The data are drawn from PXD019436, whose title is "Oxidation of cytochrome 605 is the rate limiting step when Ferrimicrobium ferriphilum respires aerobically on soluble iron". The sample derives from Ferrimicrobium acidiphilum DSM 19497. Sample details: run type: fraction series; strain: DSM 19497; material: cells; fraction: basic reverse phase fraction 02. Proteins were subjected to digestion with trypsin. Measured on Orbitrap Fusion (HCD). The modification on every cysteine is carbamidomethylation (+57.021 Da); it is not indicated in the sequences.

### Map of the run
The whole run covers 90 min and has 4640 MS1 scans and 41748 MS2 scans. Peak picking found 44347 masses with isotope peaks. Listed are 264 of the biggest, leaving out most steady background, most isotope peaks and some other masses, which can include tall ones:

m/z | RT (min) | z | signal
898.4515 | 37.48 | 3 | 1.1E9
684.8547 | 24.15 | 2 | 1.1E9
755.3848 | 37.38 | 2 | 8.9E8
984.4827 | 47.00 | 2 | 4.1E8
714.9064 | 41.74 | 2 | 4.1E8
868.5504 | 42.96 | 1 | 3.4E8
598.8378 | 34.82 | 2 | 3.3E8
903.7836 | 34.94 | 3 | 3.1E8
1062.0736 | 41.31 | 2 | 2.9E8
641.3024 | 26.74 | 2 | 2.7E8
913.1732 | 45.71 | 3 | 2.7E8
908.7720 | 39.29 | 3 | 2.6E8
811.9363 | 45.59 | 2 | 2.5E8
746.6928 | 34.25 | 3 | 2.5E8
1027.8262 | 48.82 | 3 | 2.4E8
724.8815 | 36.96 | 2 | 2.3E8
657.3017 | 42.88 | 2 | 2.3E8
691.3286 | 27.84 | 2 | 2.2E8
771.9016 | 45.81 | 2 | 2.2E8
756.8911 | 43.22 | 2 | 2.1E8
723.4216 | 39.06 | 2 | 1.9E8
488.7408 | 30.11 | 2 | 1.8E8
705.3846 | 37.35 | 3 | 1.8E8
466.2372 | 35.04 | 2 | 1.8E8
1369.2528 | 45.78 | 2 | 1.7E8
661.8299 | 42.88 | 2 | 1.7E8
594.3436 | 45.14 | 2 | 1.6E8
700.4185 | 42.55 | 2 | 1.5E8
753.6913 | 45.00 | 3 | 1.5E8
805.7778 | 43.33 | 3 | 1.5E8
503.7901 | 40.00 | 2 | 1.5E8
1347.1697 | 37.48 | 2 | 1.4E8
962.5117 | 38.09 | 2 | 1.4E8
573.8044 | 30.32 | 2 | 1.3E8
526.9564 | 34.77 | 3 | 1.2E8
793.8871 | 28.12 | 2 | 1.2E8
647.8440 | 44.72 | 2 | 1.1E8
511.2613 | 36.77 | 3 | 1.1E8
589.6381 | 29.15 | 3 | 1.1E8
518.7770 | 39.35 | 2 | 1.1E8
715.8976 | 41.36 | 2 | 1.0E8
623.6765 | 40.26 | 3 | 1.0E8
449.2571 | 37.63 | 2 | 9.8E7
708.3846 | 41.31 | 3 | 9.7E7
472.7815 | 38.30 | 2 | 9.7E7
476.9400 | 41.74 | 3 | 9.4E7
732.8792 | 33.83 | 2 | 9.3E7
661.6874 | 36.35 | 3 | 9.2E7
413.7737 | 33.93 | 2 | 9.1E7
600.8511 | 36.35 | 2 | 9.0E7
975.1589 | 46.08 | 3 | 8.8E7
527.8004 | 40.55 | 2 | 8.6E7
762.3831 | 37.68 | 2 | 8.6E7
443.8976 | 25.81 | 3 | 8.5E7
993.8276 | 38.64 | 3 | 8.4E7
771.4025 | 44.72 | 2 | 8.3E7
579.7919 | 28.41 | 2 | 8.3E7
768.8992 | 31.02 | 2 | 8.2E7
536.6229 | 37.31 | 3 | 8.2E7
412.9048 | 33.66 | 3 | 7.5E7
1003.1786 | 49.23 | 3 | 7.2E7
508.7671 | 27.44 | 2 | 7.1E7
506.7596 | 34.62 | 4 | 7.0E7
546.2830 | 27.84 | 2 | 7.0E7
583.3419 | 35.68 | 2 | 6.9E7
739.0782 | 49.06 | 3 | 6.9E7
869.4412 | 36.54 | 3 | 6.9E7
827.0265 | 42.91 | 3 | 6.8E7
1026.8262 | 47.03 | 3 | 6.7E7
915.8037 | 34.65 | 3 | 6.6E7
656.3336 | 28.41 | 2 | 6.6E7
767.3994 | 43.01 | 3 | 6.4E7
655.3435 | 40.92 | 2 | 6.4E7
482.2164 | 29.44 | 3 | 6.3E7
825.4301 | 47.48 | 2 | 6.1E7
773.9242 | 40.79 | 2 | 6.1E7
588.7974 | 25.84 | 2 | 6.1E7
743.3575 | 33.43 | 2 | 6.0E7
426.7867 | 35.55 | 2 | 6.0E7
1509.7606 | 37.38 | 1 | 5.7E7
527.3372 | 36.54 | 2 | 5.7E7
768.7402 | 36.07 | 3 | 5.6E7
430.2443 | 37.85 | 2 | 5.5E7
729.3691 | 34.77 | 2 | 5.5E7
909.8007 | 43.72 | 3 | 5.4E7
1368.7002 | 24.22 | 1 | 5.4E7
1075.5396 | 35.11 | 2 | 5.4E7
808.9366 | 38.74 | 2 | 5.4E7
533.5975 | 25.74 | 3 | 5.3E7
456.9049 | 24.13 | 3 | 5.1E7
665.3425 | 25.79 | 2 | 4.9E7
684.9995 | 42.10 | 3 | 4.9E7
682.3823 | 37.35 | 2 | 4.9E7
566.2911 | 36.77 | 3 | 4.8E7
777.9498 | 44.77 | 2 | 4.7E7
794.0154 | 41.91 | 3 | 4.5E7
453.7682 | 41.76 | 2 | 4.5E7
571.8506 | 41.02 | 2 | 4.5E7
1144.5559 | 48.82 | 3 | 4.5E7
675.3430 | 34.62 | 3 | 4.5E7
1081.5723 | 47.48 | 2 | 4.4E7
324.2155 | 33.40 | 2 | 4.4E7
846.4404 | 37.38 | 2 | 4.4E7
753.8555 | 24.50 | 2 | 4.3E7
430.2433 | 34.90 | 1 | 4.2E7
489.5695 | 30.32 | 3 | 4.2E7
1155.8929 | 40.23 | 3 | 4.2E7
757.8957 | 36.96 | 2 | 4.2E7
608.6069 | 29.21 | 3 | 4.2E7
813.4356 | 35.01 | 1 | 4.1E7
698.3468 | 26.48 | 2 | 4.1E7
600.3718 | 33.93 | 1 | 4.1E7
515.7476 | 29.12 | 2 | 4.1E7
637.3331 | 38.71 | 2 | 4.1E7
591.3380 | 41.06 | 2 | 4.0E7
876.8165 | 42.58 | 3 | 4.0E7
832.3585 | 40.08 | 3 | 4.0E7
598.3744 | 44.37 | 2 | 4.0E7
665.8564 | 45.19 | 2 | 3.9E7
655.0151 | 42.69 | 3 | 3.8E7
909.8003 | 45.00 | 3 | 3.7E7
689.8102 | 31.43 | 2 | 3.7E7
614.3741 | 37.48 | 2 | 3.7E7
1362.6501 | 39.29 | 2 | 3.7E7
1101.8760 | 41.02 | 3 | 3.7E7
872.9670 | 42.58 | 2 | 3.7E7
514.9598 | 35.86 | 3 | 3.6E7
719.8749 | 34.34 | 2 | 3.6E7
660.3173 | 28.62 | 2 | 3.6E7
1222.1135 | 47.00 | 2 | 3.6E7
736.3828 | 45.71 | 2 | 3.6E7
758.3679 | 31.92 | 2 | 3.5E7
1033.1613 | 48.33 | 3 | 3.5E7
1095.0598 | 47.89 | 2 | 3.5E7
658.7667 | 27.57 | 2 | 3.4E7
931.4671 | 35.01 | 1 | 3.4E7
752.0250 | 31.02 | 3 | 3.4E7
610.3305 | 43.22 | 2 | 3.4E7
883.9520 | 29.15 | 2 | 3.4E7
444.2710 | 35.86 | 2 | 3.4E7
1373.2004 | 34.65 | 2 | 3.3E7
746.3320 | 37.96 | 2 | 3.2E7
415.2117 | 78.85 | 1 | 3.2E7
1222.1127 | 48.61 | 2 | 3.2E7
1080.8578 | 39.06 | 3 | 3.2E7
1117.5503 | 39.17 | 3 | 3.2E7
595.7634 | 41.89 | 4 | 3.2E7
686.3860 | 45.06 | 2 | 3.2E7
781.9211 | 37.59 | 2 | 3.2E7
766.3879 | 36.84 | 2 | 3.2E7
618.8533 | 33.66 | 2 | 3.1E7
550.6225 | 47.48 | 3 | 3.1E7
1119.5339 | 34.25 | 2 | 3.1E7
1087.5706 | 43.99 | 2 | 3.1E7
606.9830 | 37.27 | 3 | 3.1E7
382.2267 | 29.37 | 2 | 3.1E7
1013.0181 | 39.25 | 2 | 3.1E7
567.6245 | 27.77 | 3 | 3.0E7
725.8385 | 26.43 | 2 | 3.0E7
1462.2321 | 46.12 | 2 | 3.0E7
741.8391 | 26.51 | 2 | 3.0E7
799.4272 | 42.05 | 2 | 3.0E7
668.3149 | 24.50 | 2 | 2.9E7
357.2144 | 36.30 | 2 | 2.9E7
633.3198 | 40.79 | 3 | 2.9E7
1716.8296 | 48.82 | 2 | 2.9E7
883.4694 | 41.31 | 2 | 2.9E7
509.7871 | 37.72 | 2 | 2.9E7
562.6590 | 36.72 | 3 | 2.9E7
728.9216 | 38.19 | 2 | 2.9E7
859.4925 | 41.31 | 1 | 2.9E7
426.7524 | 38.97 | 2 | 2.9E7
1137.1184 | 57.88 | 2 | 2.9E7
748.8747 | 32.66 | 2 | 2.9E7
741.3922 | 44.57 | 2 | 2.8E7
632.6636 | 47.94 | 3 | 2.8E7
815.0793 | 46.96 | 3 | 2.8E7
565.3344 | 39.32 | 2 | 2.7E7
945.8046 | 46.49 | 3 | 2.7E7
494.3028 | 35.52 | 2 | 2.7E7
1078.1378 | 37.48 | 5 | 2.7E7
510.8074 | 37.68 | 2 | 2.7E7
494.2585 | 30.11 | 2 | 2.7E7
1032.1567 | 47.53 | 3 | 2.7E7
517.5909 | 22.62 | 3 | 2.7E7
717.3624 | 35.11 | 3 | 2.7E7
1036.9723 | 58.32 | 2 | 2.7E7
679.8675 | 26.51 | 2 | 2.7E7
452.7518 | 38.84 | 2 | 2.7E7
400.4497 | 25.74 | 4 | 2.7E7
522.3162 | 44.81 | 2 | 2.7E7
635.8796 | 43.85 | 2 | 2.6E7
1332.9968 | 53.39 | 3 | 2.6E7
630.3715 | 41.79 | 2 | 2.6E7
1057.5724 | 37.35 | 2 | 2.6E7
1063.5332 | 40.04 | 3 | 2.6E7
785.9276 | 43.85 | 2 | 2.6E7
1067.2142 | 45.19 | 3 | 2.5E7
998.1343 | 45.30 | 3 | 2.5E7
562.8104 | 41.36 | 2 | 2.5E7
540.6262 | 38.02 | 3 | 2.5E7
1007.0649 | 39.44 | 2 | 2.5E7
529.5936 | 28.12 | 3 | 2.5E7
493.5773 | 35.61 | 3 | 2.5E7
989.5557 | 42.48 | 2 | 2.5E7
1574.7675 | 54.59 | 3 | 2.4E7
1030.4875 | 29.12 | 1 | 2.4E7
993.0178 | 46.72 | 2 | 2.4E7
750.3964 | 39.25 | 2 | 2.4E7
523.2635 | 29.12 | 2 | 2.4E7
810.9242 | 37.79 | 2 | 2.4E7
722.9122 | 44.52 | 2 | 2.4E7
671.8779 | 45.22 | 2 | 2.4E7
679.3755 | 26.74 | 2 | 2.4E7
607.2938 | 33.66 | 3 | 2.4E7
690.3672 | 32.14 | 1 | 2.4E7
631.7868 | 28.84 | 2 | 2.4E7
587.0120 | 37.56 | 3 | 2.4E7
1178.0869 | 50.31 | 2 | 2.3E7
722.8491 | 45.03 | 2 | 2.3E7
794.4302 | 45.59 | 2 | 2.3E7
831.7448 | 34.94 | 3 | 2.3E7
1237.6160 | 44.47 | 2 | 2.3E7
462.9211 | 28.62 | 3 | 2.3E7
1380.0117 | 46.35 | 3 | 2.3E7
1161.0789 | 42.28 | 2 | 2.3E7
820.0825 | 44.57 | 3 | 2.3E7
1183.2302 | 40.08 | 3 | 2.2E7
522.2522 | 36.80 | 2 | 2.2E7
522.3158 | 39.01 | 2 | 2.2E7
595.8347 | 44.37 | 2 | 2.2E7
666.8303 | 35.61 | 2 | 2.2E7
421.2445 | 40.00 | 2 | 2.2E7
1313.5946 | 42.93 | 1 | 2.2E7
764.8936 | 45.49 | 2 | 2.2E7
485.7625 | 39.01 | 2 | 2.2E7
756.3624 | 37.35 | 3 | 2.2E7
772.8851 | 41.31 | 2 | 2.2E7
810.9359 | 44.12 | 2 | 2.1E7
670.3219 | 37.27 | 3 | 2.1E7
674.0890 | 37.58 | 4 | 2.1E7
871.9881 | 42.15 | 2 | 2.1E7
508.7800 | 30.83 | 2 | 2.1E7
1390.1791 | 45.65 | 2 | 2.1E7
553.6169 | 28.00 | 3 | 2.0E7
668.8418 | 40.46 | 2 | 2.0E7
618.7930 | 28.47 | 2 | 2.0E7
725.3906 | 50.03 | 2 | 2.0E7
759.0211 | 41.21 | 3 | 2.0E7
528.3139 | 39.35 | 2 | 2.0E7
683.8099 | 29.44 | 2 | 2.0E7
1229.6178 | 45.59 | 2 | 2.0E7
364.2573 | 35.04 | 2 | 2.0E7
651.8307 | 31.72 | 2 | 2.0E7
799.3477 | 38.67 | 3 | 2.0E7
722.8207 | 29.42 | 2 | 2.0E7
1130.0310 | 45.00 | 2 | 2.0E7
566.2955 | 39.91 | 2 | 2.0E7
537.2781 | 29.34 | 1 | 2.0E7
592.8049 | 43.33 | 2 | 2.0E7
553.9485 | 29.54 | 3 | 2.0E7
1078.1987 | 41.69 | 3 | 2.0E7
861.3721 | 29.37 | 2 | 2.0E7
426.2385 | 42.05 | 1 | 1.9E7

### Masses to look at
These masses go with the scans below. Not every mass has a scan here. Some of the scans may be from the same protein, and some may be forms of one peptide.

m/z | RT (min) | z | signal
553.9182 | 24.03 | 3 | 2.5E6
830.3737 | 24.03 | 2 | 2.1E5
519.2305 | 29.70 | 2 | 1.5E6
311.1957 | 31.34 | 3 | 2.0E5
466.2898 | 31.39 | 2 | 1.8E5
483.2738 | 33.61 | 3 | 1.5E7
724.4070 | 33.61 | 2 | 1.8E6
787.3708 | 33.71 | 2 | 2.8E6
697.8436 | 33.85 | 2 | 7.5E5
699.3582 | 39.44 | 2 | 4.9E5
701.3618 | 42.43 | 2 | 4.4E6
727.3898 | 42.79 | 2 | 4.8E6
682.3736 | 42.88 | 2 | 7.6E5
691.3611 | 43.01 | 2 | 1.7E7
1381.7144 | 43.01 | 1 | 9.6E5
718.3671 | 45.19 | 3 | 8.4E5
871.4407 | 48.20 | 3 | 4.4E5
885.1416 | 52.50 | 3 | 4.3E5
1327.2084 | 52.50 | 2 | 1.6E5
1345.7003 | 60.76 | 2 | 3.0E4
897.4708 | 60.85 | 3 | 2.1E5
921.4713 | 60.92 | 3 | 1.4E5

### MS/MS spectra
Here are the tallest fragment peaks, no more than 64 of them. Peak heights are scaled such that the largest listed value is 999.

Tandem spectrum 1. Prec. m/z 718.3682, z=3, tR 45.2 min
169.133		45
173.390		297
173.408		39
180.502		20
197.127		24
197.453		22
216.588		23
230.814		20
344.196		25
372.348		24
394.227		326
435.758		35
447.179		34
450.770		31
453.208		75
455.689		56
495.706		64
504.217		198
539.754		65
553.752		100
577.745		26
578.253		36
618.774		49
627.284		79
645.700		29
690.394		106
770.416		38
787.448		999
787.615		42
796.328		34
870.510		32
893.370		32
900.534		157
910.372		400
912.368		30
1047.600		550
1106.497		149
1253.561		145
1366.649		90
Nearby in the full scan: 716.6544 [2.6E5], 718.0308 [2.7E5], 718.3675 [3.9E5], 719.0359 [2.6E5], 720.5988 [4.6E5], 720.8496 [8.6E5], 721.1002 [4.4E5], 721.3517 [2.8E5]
Call: SEHVPMDNPVFIPPFLGTR - good, 90%
Protein: Methionine synthase (metH, A0A0D8FYZ1)
Ion assignments: 169.133 = internal-VP-CO, 197.127 = internal-VP, 344.196 = internal-PVF, 394.227 = y7++, 447.179 = b8-NH3++, 450.770 = y8++, 453.208 = b4, 455.689 = b8++, 495.706 = b9-NH3++, 504.217 = b9++, 553.752 = b10++, 618.774 = b11-NH3++, 627.284 = b11++, 690.394 = y6, 770.416 = y7-NH3, 787.448 = y7, 796.328 = b7, 900.534 = y8, 910.372 = b8, 1047.600 = y9, 1106.497 = b10, 1253.561 = b11, 1366.649 = b12

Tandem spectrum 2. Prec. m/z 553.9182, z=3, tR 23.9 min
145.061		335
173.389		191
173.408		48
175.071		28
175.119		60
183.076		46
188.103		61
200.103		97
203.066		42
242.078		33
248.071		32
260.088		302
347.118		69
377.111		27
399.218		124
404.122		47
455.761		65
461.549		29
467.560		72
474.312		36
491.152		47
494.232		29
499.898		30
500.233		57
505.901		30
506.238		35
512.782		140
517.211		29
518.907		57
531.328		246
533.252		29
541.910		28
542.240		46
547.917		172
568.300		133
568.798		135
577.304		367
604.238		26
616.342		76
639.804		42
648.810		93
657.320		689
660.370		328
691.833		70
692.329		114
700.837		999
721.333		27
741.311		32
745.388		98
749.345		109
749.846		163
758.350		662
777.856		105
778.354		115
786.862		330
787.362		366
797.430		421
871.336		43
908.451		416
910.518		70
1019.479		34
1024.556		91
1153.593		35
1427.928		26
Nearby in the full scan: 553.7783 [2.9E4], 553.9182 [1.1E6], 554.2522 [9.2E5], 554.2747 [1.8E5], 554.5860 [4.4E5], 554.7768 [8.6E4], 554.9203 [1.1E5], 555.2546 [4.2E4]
Call: SGN(+0.98)SCENIHEGSVIR - firm, 99%
Protein: Uncharacterized protein (FEAC_25880, A0A0D8FQY1)
Ion assignments: 145.061 = b2, 175.071 = internal-N(+0.98)S-CO, 175.119 = y1, 203.066 = internal-N(+0.98)S, 242.078 = b3-H2O, 248.071 = internal-SC, 260.088 = b3, 347.118 = b4, 377.111 = internal-SCE, 399.218 = y7++, 404.122 = internal-CEN, 455.761 = y8++, 467.560 = y12+++, 505.901 = y13+++, 506.238 = y13+++ isotope, 512.782 = y9++, 517.211 = internal-CENI, 531.328 = y5, 547.917 = precursor-H2O+++, 568.300 = y10-H2O++, 568.798 = y10-H2O++ isotope, 577.304 = y10++, 648.810 = y11-NH3++, 657.320 = y11++, 660.370 = y6, 691.833 = y12-H2O++, 692.329 = y12-NH3++, 700.837 = y12++, 749.345 = y13-H2O++, 749.846 = y13-H2O++ isotope, 758.350 = y13++, 777.856 = y14-H2O++, 778.354 = y14-NH3++, 786.862 = y14++, 787.362 = y14++ isotope, 797.430 = y7, 910.518 = y8, 1024.556 = y9, 1153.593 = y10

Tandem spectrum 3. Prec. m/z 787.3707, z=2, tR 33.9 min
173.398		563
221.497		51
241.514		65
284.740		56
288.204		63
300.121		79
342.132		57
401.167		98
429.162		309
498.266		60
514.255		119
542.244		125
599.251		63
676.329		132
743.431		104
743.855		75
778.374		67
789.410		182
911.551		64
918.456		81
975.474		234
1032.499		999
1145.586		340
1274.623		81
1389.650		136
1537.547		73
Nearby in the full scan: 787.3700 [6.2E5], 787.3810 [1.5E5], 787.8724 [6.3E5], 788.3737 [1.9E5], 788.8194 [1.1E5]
Call: SPDELGGQ(+0.98)LSGDELR - firm, 99%
Protein: DNA topoisomerase 1 (topA, A0A0D8FUM1)
Ion assignments: 288.204 = y2, 300.121 = b3, 342.132 = internal-PDE, 401.167 = a4, 429.162 = b4, 514.255 = a5, 542.244 = b5, 676.329 = y6, 743.855 = y14++, 778.374 = precursor-H2O++, 789.410 = y7, 918.456 = y8, 975.474 = y9, 1032.499 = y10, 1145.586 = y11, 1274.623 = y12, 1389.650 = y13

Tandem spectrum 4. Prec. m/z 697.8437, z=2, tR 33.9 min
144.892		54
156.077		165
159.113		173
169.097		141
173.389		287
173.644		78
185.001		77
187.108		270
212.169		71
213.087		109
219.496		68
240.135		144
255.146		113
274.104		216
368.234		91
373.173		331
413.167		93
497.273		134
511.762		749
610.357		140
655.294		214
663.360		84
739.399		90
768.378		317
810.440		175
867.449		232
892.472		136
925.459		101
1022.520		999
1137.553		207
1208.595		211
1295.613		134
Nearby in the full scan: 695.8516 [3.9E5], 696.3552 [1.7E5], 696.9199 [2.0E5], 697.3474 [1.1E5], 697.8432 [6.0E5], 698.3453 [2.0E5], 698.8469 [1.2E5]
Call: VSADPDAELEIVH - firm, 99%
Protein: FeS cluster assembly protein SufD (sufD, A0A0D8FYZ7)
Ion assignments: 156.077 = y1, 159.113 = a2, 169.097 = b2-H2O, 187.108 = b2, 213.087 = internal-DP, 240.135 = b3-H2O, 255.146 = y2, 274.104 = internal-SAD, 368.234 = y3, 373.173 = b4, 413.167 = internal-PDAE, 497.273 = y4, 511.762 = y9++, 610.357 = y5, 655.294 = internal-PDAELE, 739.399 = y6, 810.440 = y7, 925.459 = y8, 1022.520 = y9, 1137.553 = y10, 1208.595 = y11, 1295.613 = y12

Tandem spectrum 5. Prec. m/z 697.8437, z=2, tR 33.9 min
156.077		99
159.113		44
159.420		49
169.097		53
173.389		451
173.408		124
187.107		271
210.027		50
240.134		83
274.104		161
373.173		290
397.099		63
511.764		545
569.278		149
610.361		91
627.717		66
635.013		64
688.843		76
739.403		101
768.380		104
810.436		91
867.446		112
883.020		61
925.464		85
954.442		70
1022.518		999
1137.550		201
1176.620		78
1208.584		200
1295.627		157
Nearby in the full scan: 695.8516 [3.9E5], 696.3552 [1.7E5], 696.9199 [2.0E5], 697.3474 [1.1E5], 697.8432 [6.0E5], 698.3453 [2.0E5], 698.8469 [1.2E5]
The same precursor as scan 4 and at about the same time. Shared peaks include scan 4's y6, y7, y8, y9, y9++, y10, y11 and y12.
Call: VSADPDAELEIVH - firm, 99%
Protein: FeS cluster assembly protein SufD (sufD, A0A0D8FYZ7)
Ion assignments: 156.077 = y1, 159.113 = a2, 169.097 = b2-H2O, 187.107 = b2, 240.134 = b3-H2O, 274.104 = internal-SAD, 373.173 = b4, 511.764 = y9++, 569.278 = y10++, 610.361 = y5, 688.843 = precursor-H2O++, 739.403 = y6, 810.436 = y7, 925.464 = y8, 1022.518 = y9, 1137.550 = y10, 1208.584 = y11, 1295.627 = y12

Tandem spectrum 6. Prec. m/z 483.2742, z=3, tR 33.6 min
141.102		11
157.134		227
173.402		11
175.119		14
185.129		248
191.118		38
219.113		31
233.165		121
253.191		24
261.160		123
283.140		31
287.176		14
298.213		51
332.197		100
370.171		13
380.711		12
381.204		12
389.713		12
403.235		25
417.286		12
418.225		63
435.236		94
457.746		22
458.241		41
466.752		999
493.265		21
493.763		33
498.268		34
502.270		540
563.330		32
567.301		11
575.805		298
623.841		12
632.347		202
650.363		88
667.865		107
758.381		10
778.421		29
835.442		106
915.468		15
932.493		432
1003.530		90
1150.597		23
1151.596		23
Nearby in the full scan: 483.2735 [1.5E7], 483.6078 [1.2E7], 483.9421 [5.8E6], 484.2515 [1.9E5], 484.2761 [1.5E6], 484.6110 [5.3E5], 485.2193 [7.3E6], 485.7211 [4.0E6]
Call: LALFAPGQSKPYR - firm, 99%
Protein: Ycf48-like protein (FEAC_23920, A0A0D8FUA9)
Ion assignments: 157.134 = a2, 175.119 = y1, 185.129 = b2, 191.118 = internal-FA-CO, 219.113 = internal-FA, 233.165 = internal-LF-CO, 261.160 = internal-LF, 283.140 = internal-PGQ, 298.213 = b3, 332.197 = internal-ALF, 370.171 = internal-PGQS, 380.711 = y6-H2O++, 381.204 = y6-NH3++, 389.713 = y6++, 403.235 = internal-ALFA, 418.225 = y7++, 435.236 = y3, 457.746 = y8-H2O++, 458.241 = y8-NH3++, 466.752 = y8++, 493.265 = y9-H2O++, 498.268 = internal-PGQSK, 502.270 = y9++, 563.330 = y4, 575.805 = y10++, 632.347 = y11++, 650.363 = y5, 667.865 = y12++, 778.421 = y6, 835.442 = y7, 915.468 = y8-NH3, 932.493 = y8, 1003.530 = y9, 1150.597 = y10, 1151.596 = y10 isotope

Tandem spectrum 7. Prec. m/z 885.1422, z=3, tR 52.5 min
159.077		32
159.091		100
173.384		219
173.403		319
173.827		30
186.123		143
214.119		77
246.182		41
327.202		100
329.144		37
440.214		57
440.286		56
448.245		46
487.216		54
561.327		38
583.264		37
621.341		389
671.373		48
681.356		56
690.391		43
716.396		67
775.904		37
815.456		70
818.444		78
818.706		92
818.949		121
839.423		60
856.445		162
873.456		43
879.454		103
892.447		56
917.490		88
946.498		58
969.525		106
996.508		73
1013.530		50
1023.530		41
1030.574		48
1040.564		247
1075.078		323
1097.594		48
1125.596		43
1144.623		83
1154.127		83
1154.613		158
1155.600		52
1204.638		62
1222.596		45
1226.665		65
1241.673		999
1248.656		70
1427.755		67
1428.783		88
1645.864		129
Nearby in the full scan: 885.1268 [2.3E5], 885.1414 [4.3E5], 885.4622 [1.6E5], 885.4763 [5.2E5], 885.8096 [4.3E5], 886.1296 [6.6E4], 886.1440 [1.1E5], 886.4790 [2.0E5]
Call: NVLLSEEALAWSVPNLDIQISDVK - firm, 99%
Protein: FeS cluster assembly protein SufD (sufD, A0A0D8FYZ7)
Ion assignments: 159.091 = Imm-W, 186.123 = a2, 214.119 = b2, 246.182 = y2, 327.202 = b3, 440.214 = internal-PNLD, 440.286 = b4, 448.245 = y4, 561.327 = y5, 621.341 = y11++, 671.373 = y6-H2O, 681.356 = internal-PNLDIQ, 839.423 = b8-NH3, 856.445 = b8, 879.454 = precursor-NH3+++, 917.490 = y8, 969.525 = b9, 1023.530 = b10-NH3, 1030.574 = y9, 1040.564 = b10, 1144.623 = y10, 1155.600 = y21-NH3++, 1241.673 = y11, 1427.755 = y13
Likely interfering peptide: TGSTGTPAVVHPVDAGFLMVLDEALR/3 at m/z 885.13, with 159.077 = b2, 716.396 = y6, 815.456 = y7, 946.498 = y8, 1204.638 = b13, 1645.864 = y15

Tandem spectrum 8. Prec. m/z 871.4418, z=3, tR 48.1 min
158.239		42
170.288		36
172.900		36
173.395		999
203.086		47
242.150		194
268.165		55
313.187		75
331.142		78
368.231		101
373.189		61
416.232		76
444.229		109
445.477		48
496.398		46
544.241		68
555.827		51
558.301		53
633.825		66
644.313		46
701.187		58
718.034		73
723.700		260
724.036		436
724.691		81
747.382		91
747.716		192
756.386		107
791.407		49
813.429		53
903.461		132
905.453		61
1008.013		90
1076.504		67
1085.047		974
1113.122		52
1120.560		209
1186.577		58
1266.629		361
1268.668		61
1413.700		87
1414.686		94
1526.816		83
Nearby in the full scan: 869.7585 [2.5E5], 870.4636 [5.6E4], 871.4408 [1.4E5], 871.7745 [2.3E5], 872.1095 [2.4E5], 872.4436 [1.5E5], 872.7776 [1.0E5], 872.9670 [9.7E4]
Call: GIAMAPGPYEVLFPGLAHTVDDVDK - good, 90%
Protein: Glutamate-1-semialdehyde 2,1-aminomutase (hemL, A0A0D8FXG7)
Ion assignments: 242.150 = b3, 268.165 = internal-PGL, 373.189 = b4, 416.232 = a5, 444.229 = b5, 544.241 = internal-PGPYE, 633.825 = y12++, 813.429 = y15++, 1008.013 = y18++, 1085.047 = y20++, 1120.560 = y21++, 1266.629 = y12, 1413.700 = y13

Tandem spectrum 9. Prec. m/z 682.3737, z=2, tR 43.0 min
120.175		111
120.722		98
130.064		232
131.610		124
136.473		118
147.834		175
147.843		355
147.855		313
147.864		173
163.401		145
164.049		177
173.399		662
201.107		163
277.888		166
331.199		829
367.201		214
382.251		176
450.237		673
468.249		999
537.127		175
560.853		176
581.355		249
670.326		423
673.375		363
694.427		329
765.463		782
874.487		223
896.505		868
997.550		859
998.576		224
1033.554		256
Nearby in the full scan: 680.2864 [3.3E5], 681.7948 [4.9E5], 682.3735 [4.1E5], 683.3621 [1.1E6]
Call: VN(-17.03)GLTMAILHPSK - fair, 70%; or anything else - speculative, 30%
Protein: Methionine synthase (metH, A0A0D8FYZ1), if the peptide is right
Ion assignments: 331.199 = y3, 367.201 = b4, 450.237 = b5-H2O, 468.249 = b5, 670.326 = b7, 673.375 = precursor-H2O++, 694.427 = y6, 765.463 = y7, 896.505 = b9, 997.550 = y9, 1033.554 = b10

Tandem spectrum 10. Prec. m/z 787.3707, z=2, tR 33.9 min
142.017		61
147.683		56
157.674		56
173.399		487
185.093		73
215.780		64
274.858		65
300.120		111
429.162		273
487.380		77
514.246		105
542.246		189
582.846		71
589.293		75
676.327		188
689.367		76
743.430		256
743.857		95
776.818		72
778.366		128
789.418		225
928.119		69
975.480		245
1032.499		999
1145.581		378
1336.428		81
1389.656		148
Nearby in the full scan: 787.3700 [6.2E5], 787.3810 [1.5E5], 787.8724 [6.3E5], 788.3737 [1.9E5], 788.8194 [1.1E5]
The same precursor as scan 3 and at about the same time. Shared peaks include scan 3's b5, y6, y7, y9, y10, y11, y13 and y14++.
Call: SPDELGGQ(+0.98)LSGDELR - firm, 98%
Protein: DNA topoisomerase 1 (topA, A0A0D8FUM1)
Ion assignments: 185.093 = b2, 300.120 = b3, 429.162 = b4, 542.246 = b5, 589.293 = y5, 676.327 = y6, 743.857 = y14++, 778.366 = precursor-H2O++, 789.418 = y7, 975.480 = y9, 1032.499 = y10, 1145.581 = y11, 1389.656 = y13

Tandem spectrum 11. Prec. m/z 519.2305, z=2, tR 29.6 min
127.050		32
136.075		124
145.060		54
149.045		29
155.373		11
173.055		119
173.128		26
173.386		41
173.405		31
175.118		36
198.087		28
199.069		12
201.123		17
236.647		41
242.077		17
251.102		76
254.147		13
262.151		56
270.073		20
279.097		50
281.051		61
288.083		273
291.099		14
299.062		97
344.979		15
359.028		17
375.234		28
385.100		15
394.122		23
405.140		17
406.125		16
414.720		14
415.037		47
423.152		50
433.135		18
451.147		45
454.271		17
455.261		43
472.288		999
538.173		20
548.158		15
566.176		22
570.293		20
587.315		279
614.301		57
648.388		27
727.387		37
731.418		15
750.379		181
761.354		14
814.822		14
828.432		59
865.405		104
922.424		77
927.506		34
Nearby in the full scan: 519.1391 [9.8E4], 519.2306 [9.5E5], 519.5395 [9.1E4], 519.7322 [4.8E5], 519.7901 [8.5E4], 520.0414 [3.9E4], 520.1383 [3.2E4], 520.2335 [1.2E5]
Call: N(+0.98)GDYDPLSR - firm, 99%
Protein: Methionine synthase (metH, A0A0D8FYZ1)
Ion assignments: 136.075 = Imm-Y, 145.060 = a2, 173.055 = b2, 173.128 = internal-LS-CO, 175.118 = y1, 201.123 = internal-LS, 236.647 = y4++, 251.102 = internal-DY-CO, 262.151 = y2, 270.073 = b3-H2O, 279.097 = internal-DY, 288.083 = b3, 375.234 = y3, 394.122 = internal-DYD, 423.152 = a4, 433.135 = b4-H2O, 451.147 = b4, 454.271 = y4-H2O, 455.261 = y4-NH3, 472.288 = y4, 548.158 = b5-H2O, 566.176 = b5, 570.293 = y5-NH3, 587.315 = y5, 750.379 = y6, 865.405 = y7, 922.424 = y8

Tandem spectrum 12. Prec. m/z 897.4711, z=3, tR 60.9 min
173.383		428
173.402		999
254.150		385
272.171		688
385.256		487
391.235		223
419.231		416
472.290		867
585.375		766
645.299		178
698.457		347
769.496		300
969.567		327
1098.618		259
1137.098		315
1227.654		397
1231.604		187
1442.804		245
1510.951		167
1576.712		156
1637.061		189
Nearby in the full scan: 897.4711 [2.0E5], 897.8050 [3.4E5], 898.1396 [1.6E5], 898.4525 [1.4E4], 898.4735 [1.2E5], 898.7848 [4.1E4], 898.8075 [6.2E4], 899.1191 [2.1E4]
Call: ASLFPSMTVESVTLEEAEALLSLPR - good, 90%
Protein: DNA topoisomerase 1 (topA, A0A0D8FUM1)
Ion assignments: 254.150 = b3-H2O, 272.171 = y2, 385.256 = y3, 391.235 = a4, 419.231 = b4, 472.290 = y4, 585.375 = y5, 698.457 = y6, 769.496 = y7, 969.567 = y9, 1098.618 = y10, 1227.654 = y11, 1231.604 = b12-H2O

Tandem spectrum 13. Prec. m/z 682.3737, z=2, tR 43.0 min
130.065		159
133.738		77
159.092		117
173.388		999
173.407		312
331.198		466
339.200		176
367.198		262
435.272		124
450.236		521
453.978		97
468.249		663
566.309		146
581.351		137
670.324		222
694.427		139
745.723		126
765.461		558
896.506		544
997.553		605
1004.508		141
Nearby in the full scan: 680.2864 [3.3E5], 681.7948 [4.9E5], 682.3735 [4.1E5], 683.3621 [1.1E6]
Call: VN(-17.03)GLTMAILHPSK - fair, 70%; or anything else - speculative, 30%
Protein: Methionine synthase (metH, A0A0D8FYZ1), if the peptide is right
Ion assignments: 331.198 = y3, 339.200 = y6-NH3++, 367.198 = b4, 435.272 = internal-AILH, 450.236 = b5-H2O, 468.249 = b5, 581.351 = y5, 670.324 = b7, 694.427 = y6, 765.461 = y7, 896.506 = b9, 997.553 = y9

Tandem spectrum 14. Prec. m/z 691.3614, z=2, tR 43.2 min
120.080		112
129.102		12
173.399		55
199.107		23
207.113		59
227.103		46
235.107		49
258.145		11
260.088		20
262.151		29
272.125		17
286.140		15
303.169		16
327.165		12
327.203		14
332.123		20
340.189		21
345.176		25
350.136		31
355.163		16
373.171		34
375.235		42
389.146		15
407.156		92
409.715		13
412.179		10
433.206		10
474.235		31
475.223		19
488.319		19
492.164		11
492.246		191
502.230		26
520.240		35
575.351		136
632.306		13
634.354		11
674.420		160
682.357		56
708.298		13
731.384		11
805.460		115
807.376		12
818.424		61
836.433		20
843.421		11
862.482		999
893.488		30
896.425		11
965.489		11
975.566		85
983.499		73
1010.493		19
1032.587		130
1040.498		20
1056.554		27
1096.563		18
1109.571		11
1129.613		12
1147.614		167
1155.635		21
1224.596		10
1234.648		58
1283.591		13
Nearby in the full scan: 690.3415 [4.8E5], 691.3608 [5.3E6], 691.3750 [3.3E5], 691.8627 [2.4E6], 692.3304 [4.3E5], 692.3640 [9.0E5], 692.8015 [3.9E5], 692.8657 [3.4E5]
Call: FSDGIGMVSILSR - firm, 99%
Protein: Uncharacterized protein (FEAC_25880, A0A0D8FQY1)
Ion assignments: 120.080 = Imm-F, 207.113 = a2, 235.107 = b2, 260.088 = internal-SDG, 262.151 = y2, 286.140 = internal-DGI, 332.123 = b3-H2O, 350.136 = b3, 373.171 = internal-SDGI, 375.235 = y3, 389.146 = b4-H2O, 407.156 = b4, 488.319 = y4, 492.246 = a5, 502.230 = b5-H2O, 520.240 = b5, 575.351 = y5, 674.420 = y6, 682.357 = precursor-H2O++, 708.298 = b7, 805.460 = y7, 807.376 = b8, 862.482 = y8, 975.566 = y9, 1032.587 = y10, 1129.613 = y11-H2O, 1147.614 = y11, 1234.648 = y12

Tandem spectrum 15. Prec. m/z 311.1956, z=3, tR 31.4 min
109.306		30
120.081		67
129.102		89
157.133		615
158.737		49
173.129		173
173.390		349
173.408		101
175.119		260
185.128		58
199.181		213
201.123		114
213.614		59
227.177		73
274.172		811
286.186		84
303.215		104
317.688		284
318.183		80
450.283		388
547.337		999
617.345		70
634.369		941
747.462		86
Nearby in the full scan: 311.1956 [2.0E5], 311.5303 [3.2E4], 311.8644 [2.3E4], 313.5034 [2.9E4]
Call: ALISPFKR - firm, 99%
Protein: Ycf48-like protein (FEAC_23920, A0A0D8FUA9)
Ion assignments: 120.081 = Imm-F, 157.133 = a2, 173.129 = internal-IS-CO, 175.119 = y1, 185.128 = b2, 199.181 = internal-LI-CO, 201.123 = internal-IS, 227.177 = internal-LI, 274.172 = y4++, 286.186 = y2-NH3, 303.215 = y2, 317.688 = y5++, 450.283 = y3, 547.337 = y4, 617.345 = y5-NH3, 634.369 = y5

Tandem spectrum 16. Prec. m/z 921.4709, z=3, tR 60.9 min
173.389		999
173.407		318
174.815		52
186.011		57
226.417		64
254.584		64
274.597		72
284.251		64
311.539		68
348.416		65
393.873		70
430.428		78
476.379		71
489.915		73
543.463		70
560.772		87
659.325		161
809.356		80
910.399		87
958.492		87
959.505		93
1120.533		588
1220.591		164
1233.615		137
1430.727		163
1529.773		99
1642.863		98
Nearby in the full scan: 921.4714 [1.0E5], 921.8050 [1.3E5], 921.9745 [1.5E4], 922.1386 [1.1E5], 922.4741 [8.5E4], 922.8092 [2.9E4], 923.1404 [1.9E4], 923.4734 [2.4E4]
Call: YGLDPADLIFDPLVLPITTGMEESR - good, 90%
Protein: Methionine synthase (metH, A0A0D8FYZ1)
Ion assignments: 560.772 = y10++, 809.356 = y7, 910.399 = y8, 958.492 = b9, 959.505 = y17++, 1120.533 = y10, 1220.591 = b11, 1233.615 = y11, 1430.727 = b13, 1642.863 = b15

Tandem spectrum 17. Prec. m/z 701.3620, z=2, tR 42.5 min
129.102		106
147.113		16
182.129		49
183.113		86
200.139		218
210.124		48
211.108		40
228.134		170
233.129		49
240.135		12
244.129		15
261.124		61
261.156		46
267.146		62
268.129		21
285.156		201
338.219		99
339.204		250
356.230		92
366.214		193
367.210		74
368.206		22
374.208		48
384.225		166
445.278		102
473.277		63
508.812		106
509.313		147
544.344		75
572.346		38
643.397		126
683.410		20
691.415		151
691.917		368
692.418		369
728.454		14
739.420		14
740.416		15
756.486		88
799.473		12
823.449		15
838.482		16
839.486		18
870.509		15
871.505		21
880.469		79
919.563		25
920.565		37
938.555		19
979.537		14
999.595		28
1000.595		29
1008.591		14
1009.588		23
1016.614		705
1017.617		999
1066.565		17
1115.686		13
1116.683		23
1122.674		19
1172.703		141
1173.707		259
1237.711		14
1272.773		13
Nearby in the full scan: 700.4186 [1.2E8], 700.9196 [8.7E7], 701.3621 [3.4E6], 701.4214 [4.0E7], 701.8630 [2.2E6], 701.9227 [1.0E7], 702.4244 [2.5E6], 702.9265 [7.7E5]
Call: SFTSVGGSPFFIR - good, 90%
Protein: Glutamate-1-semialdehyde 2,1-aminomutase (hemL, A0A0D8FXG7)
Ion assignments: 823.449 = y7, 880.469 = y8, 979.537 = y9, 1066.565 = y10
Likely interfering peptide: QVGVPYIVVALNK/2 at m/z 700.42, with 147.113 = y1, 228.134 = b2, 261.156 = y2, 285.156 = b3, 384.225 = b4, 445.278 = y4, 544.344 = y5, 919.563 = y8, 1016.614 = y9, 1115.686 = y10, 1172.703 = y11

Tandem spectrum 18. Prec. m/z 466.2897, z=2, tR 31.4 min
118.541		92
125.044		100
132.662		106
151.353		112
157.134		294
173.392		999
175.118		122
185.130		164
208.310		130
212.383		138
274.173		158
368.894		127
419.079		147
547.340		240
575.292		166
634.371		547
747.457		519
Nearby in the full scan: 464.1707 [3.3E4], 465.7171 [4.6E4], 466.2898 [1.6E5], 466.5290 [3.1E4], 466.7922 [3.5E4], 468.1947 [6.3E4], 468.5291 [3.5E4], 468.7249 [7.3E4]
Same neutral mass as scan 15, in a different charge state and at about the same time. Recurring here: that scan's b2, y1, y4, y4++ and y5.
Call: ALISPFKR - firm, 98%
Protein: Ycf48-like protein (FEAC_23920, A0A0D8FUA9)
Ion assignments: 157.134 = a2, 175.118 = y1, 185.130 = b2, 274.173 = y4++, 547.340 = y4, 634.371 = y5, 747.457 = y6

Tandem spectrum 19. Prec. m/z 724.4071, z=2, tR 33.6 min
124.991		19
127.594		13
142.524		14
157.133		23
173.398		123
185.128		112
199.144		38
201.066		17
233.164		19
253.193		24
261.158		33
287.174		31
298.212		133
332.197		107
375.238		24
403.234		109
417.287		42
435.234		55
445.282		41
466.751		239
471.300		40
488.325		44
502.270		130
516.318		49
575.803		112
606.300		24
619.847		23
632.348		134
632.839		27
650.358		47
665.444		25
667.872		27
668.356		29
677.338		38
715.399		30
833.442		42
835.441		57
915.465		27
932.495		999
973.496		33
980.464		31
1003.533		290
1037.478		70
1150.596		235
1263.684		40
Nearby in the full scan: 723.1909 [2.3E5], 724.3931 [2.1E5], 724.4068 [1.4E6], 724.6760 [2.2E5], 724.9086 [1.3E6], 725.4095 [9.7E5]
Same neutral mass as scan 6, at another charge and at about the same time. Recurring here: that scan's y7, y8, y8++, y9, y9++, y10, y10++ and y11++.
Call: LALFAPGQSKPYR - firm, 99%
Protein: Ycf48-like protein (FEAC_23920, A0A0D8FUA9)
Ion assignments: 157.133 = a2, 185.128 = b2, 233.164 = internal-LF-CO, 261.158 = internal-LF, 298.212 = b3, 332.197 = internal-ALF, 403.234 = internal-ALFA, 417.287 = a4, 435.234 = y3, 445.282 = b4, 466.751 = y8++, 488.325 = a5, 502.270 = y9++, 516.318 = b5, 575.803 = y10++, 632.348 = y11++, 650.358 = y5, 715.399 = precursor-H2O++, 835.441 = y7, 915.465 = y8-NH3, 932.495 = y8, 1003.533 = y9, 1150.596 = y10, 1263.684 = y11

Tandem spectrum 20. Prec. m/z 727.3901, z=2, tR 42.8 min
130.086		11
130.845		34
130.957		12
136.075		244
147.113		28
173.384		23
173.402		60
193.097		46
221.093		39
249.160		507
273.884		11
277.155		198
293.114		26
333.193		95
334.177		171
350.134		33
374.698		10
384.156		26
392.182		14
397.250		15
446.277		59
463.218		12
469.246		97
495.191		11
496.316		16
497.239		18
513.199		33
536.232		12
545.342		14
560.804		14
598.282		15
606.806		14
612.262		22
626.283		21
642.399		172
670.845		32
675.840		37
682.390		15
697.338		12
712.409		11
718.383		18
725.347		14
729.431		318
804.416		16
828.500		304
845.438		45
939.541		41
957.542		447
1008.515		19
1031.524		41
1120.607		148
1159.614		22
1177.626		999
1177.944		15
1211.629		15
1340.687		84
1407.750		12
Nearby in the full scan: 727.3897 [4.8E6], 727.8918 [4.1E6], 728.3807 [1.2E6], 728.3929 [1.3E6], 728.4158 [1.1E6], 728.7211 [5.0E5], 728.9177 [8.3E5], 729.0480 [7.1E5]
Call: LYGYEVSPVLWK - firm, 99%
Protein: DNA topoisomerase 1 (topA, A0A0D8FUM1)
Ion assignments: 130.086 = y1-NH3, 136.075 = Imm-Y, 147.113 = y1, 193.097 = internal-YG-CO, 221.093 = internal-YG, 249.160 = a2, 277.155 = b2, 293.114 = internal-YE, 333.193 = y2, 334.177 = b3, 350.134 = internal-GYE, 384.156 = internal-YGY, 392.182 = internal-YEV, 446.277 = y3, 469.246 = a4, 497.239 = b4, 513.199 = internal-YGYE, 545.342 = y4, 560.804 = y9++, 626.283 = b5, 642.399 = y5, 670.845 = y11++, 712.409 = y6-NH3, 718.383 = precursor-H2O++, 725.347 = b6, 729.431 = y6, 828.500 = y7, 939.541 = y8-H2O, 957.542 = y8, 1008.515 = b9, 1120.607 = y9, 1159.614 = y10-H2O, 1177.626 = y10, 1340.687 = y11

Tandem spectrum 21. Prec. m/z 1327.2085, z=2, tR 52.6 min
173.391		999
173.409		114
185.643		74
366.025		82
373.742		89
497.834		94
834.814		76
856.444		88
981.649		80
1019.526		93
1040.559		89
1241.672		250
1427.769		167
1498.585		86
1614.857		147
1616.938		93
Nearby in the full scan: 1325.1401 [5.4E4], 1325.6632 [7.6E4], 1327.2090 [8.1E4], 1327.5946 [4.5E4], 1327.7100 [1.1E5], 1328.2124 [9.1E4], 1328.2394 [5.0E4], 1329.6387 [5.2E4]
Same neutral mass as scan 7, in a different charge state and at about the same time. Recurring here: that scan's b8, b10, y11 and y13.
Call: NVLLSEEALAWSVPNLDIQISDVK - tentative, 60%; or anything else - tentative, 40%
Protein: FeS cluster assembly protein SufD (sufD, A0A0D8FYZ7), if the peptide is right
Ion assignments: 856.444 = b8, 1040.559 = b10, 1241.672 = y11, 1427.769 = y13

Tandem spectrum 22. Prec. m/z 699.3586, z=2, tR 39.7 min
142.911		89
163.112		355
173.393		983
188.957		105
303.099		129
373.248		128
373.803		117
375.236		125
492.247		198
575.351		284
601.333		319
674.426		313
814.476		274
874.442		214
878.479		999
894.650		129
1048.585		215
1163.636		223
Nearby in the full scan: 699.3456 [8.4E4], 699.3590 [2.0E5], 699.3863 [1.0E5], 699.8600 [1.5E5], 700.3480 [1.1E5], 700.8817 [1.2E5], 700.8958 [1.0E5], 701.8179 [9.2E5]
Against scan 14, the neutral mass is about 15.99 Da heavier. Shared peaks include scan 14's y3, y5 and y6. Shifted by that mass: that scan's y8 to 878.479, y10 to 1048.585.
Call: FSDGIGM(+15.99)VSILSR - good, 90%
Protein: Uncharacterized protein (FEAC_25880, A0A0D8FQY1)
Ion assignments: 375.236 = y3, 575.351 = y5, 674.426 = y6, 814.476 = y8-CH4SO, 878.479 = y8, 1048.585 = y10

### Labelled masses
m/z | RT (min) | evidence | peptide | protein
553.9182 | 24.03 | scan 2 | SGN(+0.98)SCENIHEGSVIR | Uncharacterized protein (A0A0D8FQY1)
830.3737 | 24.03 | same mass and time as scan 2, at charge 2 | SGN(+0.98)SCENIHEGSVIR | Uncharacterized protein (A0A0D8FQY1)
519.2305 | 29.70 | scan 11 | N(+0.98)GDYDPLSR | metH
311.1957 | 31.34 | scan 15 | ALISPFKR | Ycf48-like protein (A0A0D8FUA9)
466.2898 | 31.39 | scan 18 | ALISPFKR | Ycf48-like protein (A0A0D8FUA9)
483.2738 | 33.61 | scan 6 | LALFAPGQSKPYR | Ycf48-like protein (A0A0D8FUA9)
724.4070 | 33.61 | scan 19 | LALFAPGQSKPYR | Ycf48-like protein (A0A0D8FUA9)
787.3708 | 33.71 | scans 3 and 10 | SPDELGGQ(+0.98)LSGDELR | topA
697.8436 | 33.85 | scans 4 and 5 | VSADPDAELEIVH | sufD
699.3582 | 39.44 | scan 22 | FSDGIGM(+15.99)VSILSR | Uncharacterized protein (A0A0D8FQY1)
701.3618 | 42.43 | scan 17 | SFTSVGGSPFFIR | hemL
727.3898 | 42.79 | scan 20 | LYGYEVSPVLWK | topA
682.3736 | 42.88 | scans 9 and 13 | VN(-17.03)GLTMAILHPSK (uncertain) | metH, if the peptide is right
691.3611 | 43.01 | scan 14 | FSDGIGMVSILSR | Uncharacterized protein (A0A0D8FQY1)
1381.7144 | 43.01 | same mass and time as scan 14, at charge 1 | FSDGIGMVSILSR | Uncharacterized protein (A0A0D8FQY1)
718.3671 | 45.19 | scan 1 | SEHVPMDNPVFIPPFLGTR | metH
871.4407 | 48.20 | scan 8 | GIAMAPGPYEVLFPGLAHTVDDVDK | hemL
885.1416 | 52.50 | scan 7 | NVLLSEEALAWSVPNLDIQISDVK | sufD
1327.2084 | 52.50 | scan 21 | NVLLSEEALAWSVPNLDIQISDVK (uncertain) | sufD, if the peptide is right
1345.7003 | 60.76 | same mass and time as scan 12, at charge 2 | ASLFPSMTVESVTLEEAEALLSLPR | topA
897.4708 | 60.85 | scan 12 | ASLFPSMTVESVTLEEAEALLSLPR | topA
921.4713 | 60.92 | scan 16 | YGLDPADLIFDPLVLPITTGMEESR | metH

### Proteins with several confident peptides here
- Scans 1, 11 and 16: 3 peptides of Methionine synthase (metH, A0A0D8FYZ1). These scans cover residues 492-516, 603-611 and 884-902 of its 1153 residues. Scans 9 and 13 may belong here too.
- Scans 2, 14 and 22: 2 peptides of Uncharacterized protein (FEAC_25880, A0A0D8FQY1). These scans cover residues 366-393 of its 397 residues.
- Scans 3, 10, 12 and 20: 3 peptides of DNA topoisomerase 1 (topA, A0A0D8FUM1). These scans cover residues 158-169, 384-398 and 712-736 of its 862 residues.
- Scans 4, 5 and 7: 2 peptides of FeS cluster assembly protein SufD (sufD, A0A0D8FYZ7). These scans cover residues 156-168 and 313-336 of its 399 residues. Scan 21 may belong here too.
- Scans 6, 15, 18 and 19: 2 peptides of Ycf48-like protein (FEAC_23920, A0A0D8FUA9). These scans cover residues 121-128 and 349-361 of its 414 residues.
- Scans 8 and 17: 2 peptides of Glutamate-1-semialdehyde 2,1-aminomutase (hemL, A0A0D8FXG7). These scans cover residues 32-44 and 389-413 of its 433 residues.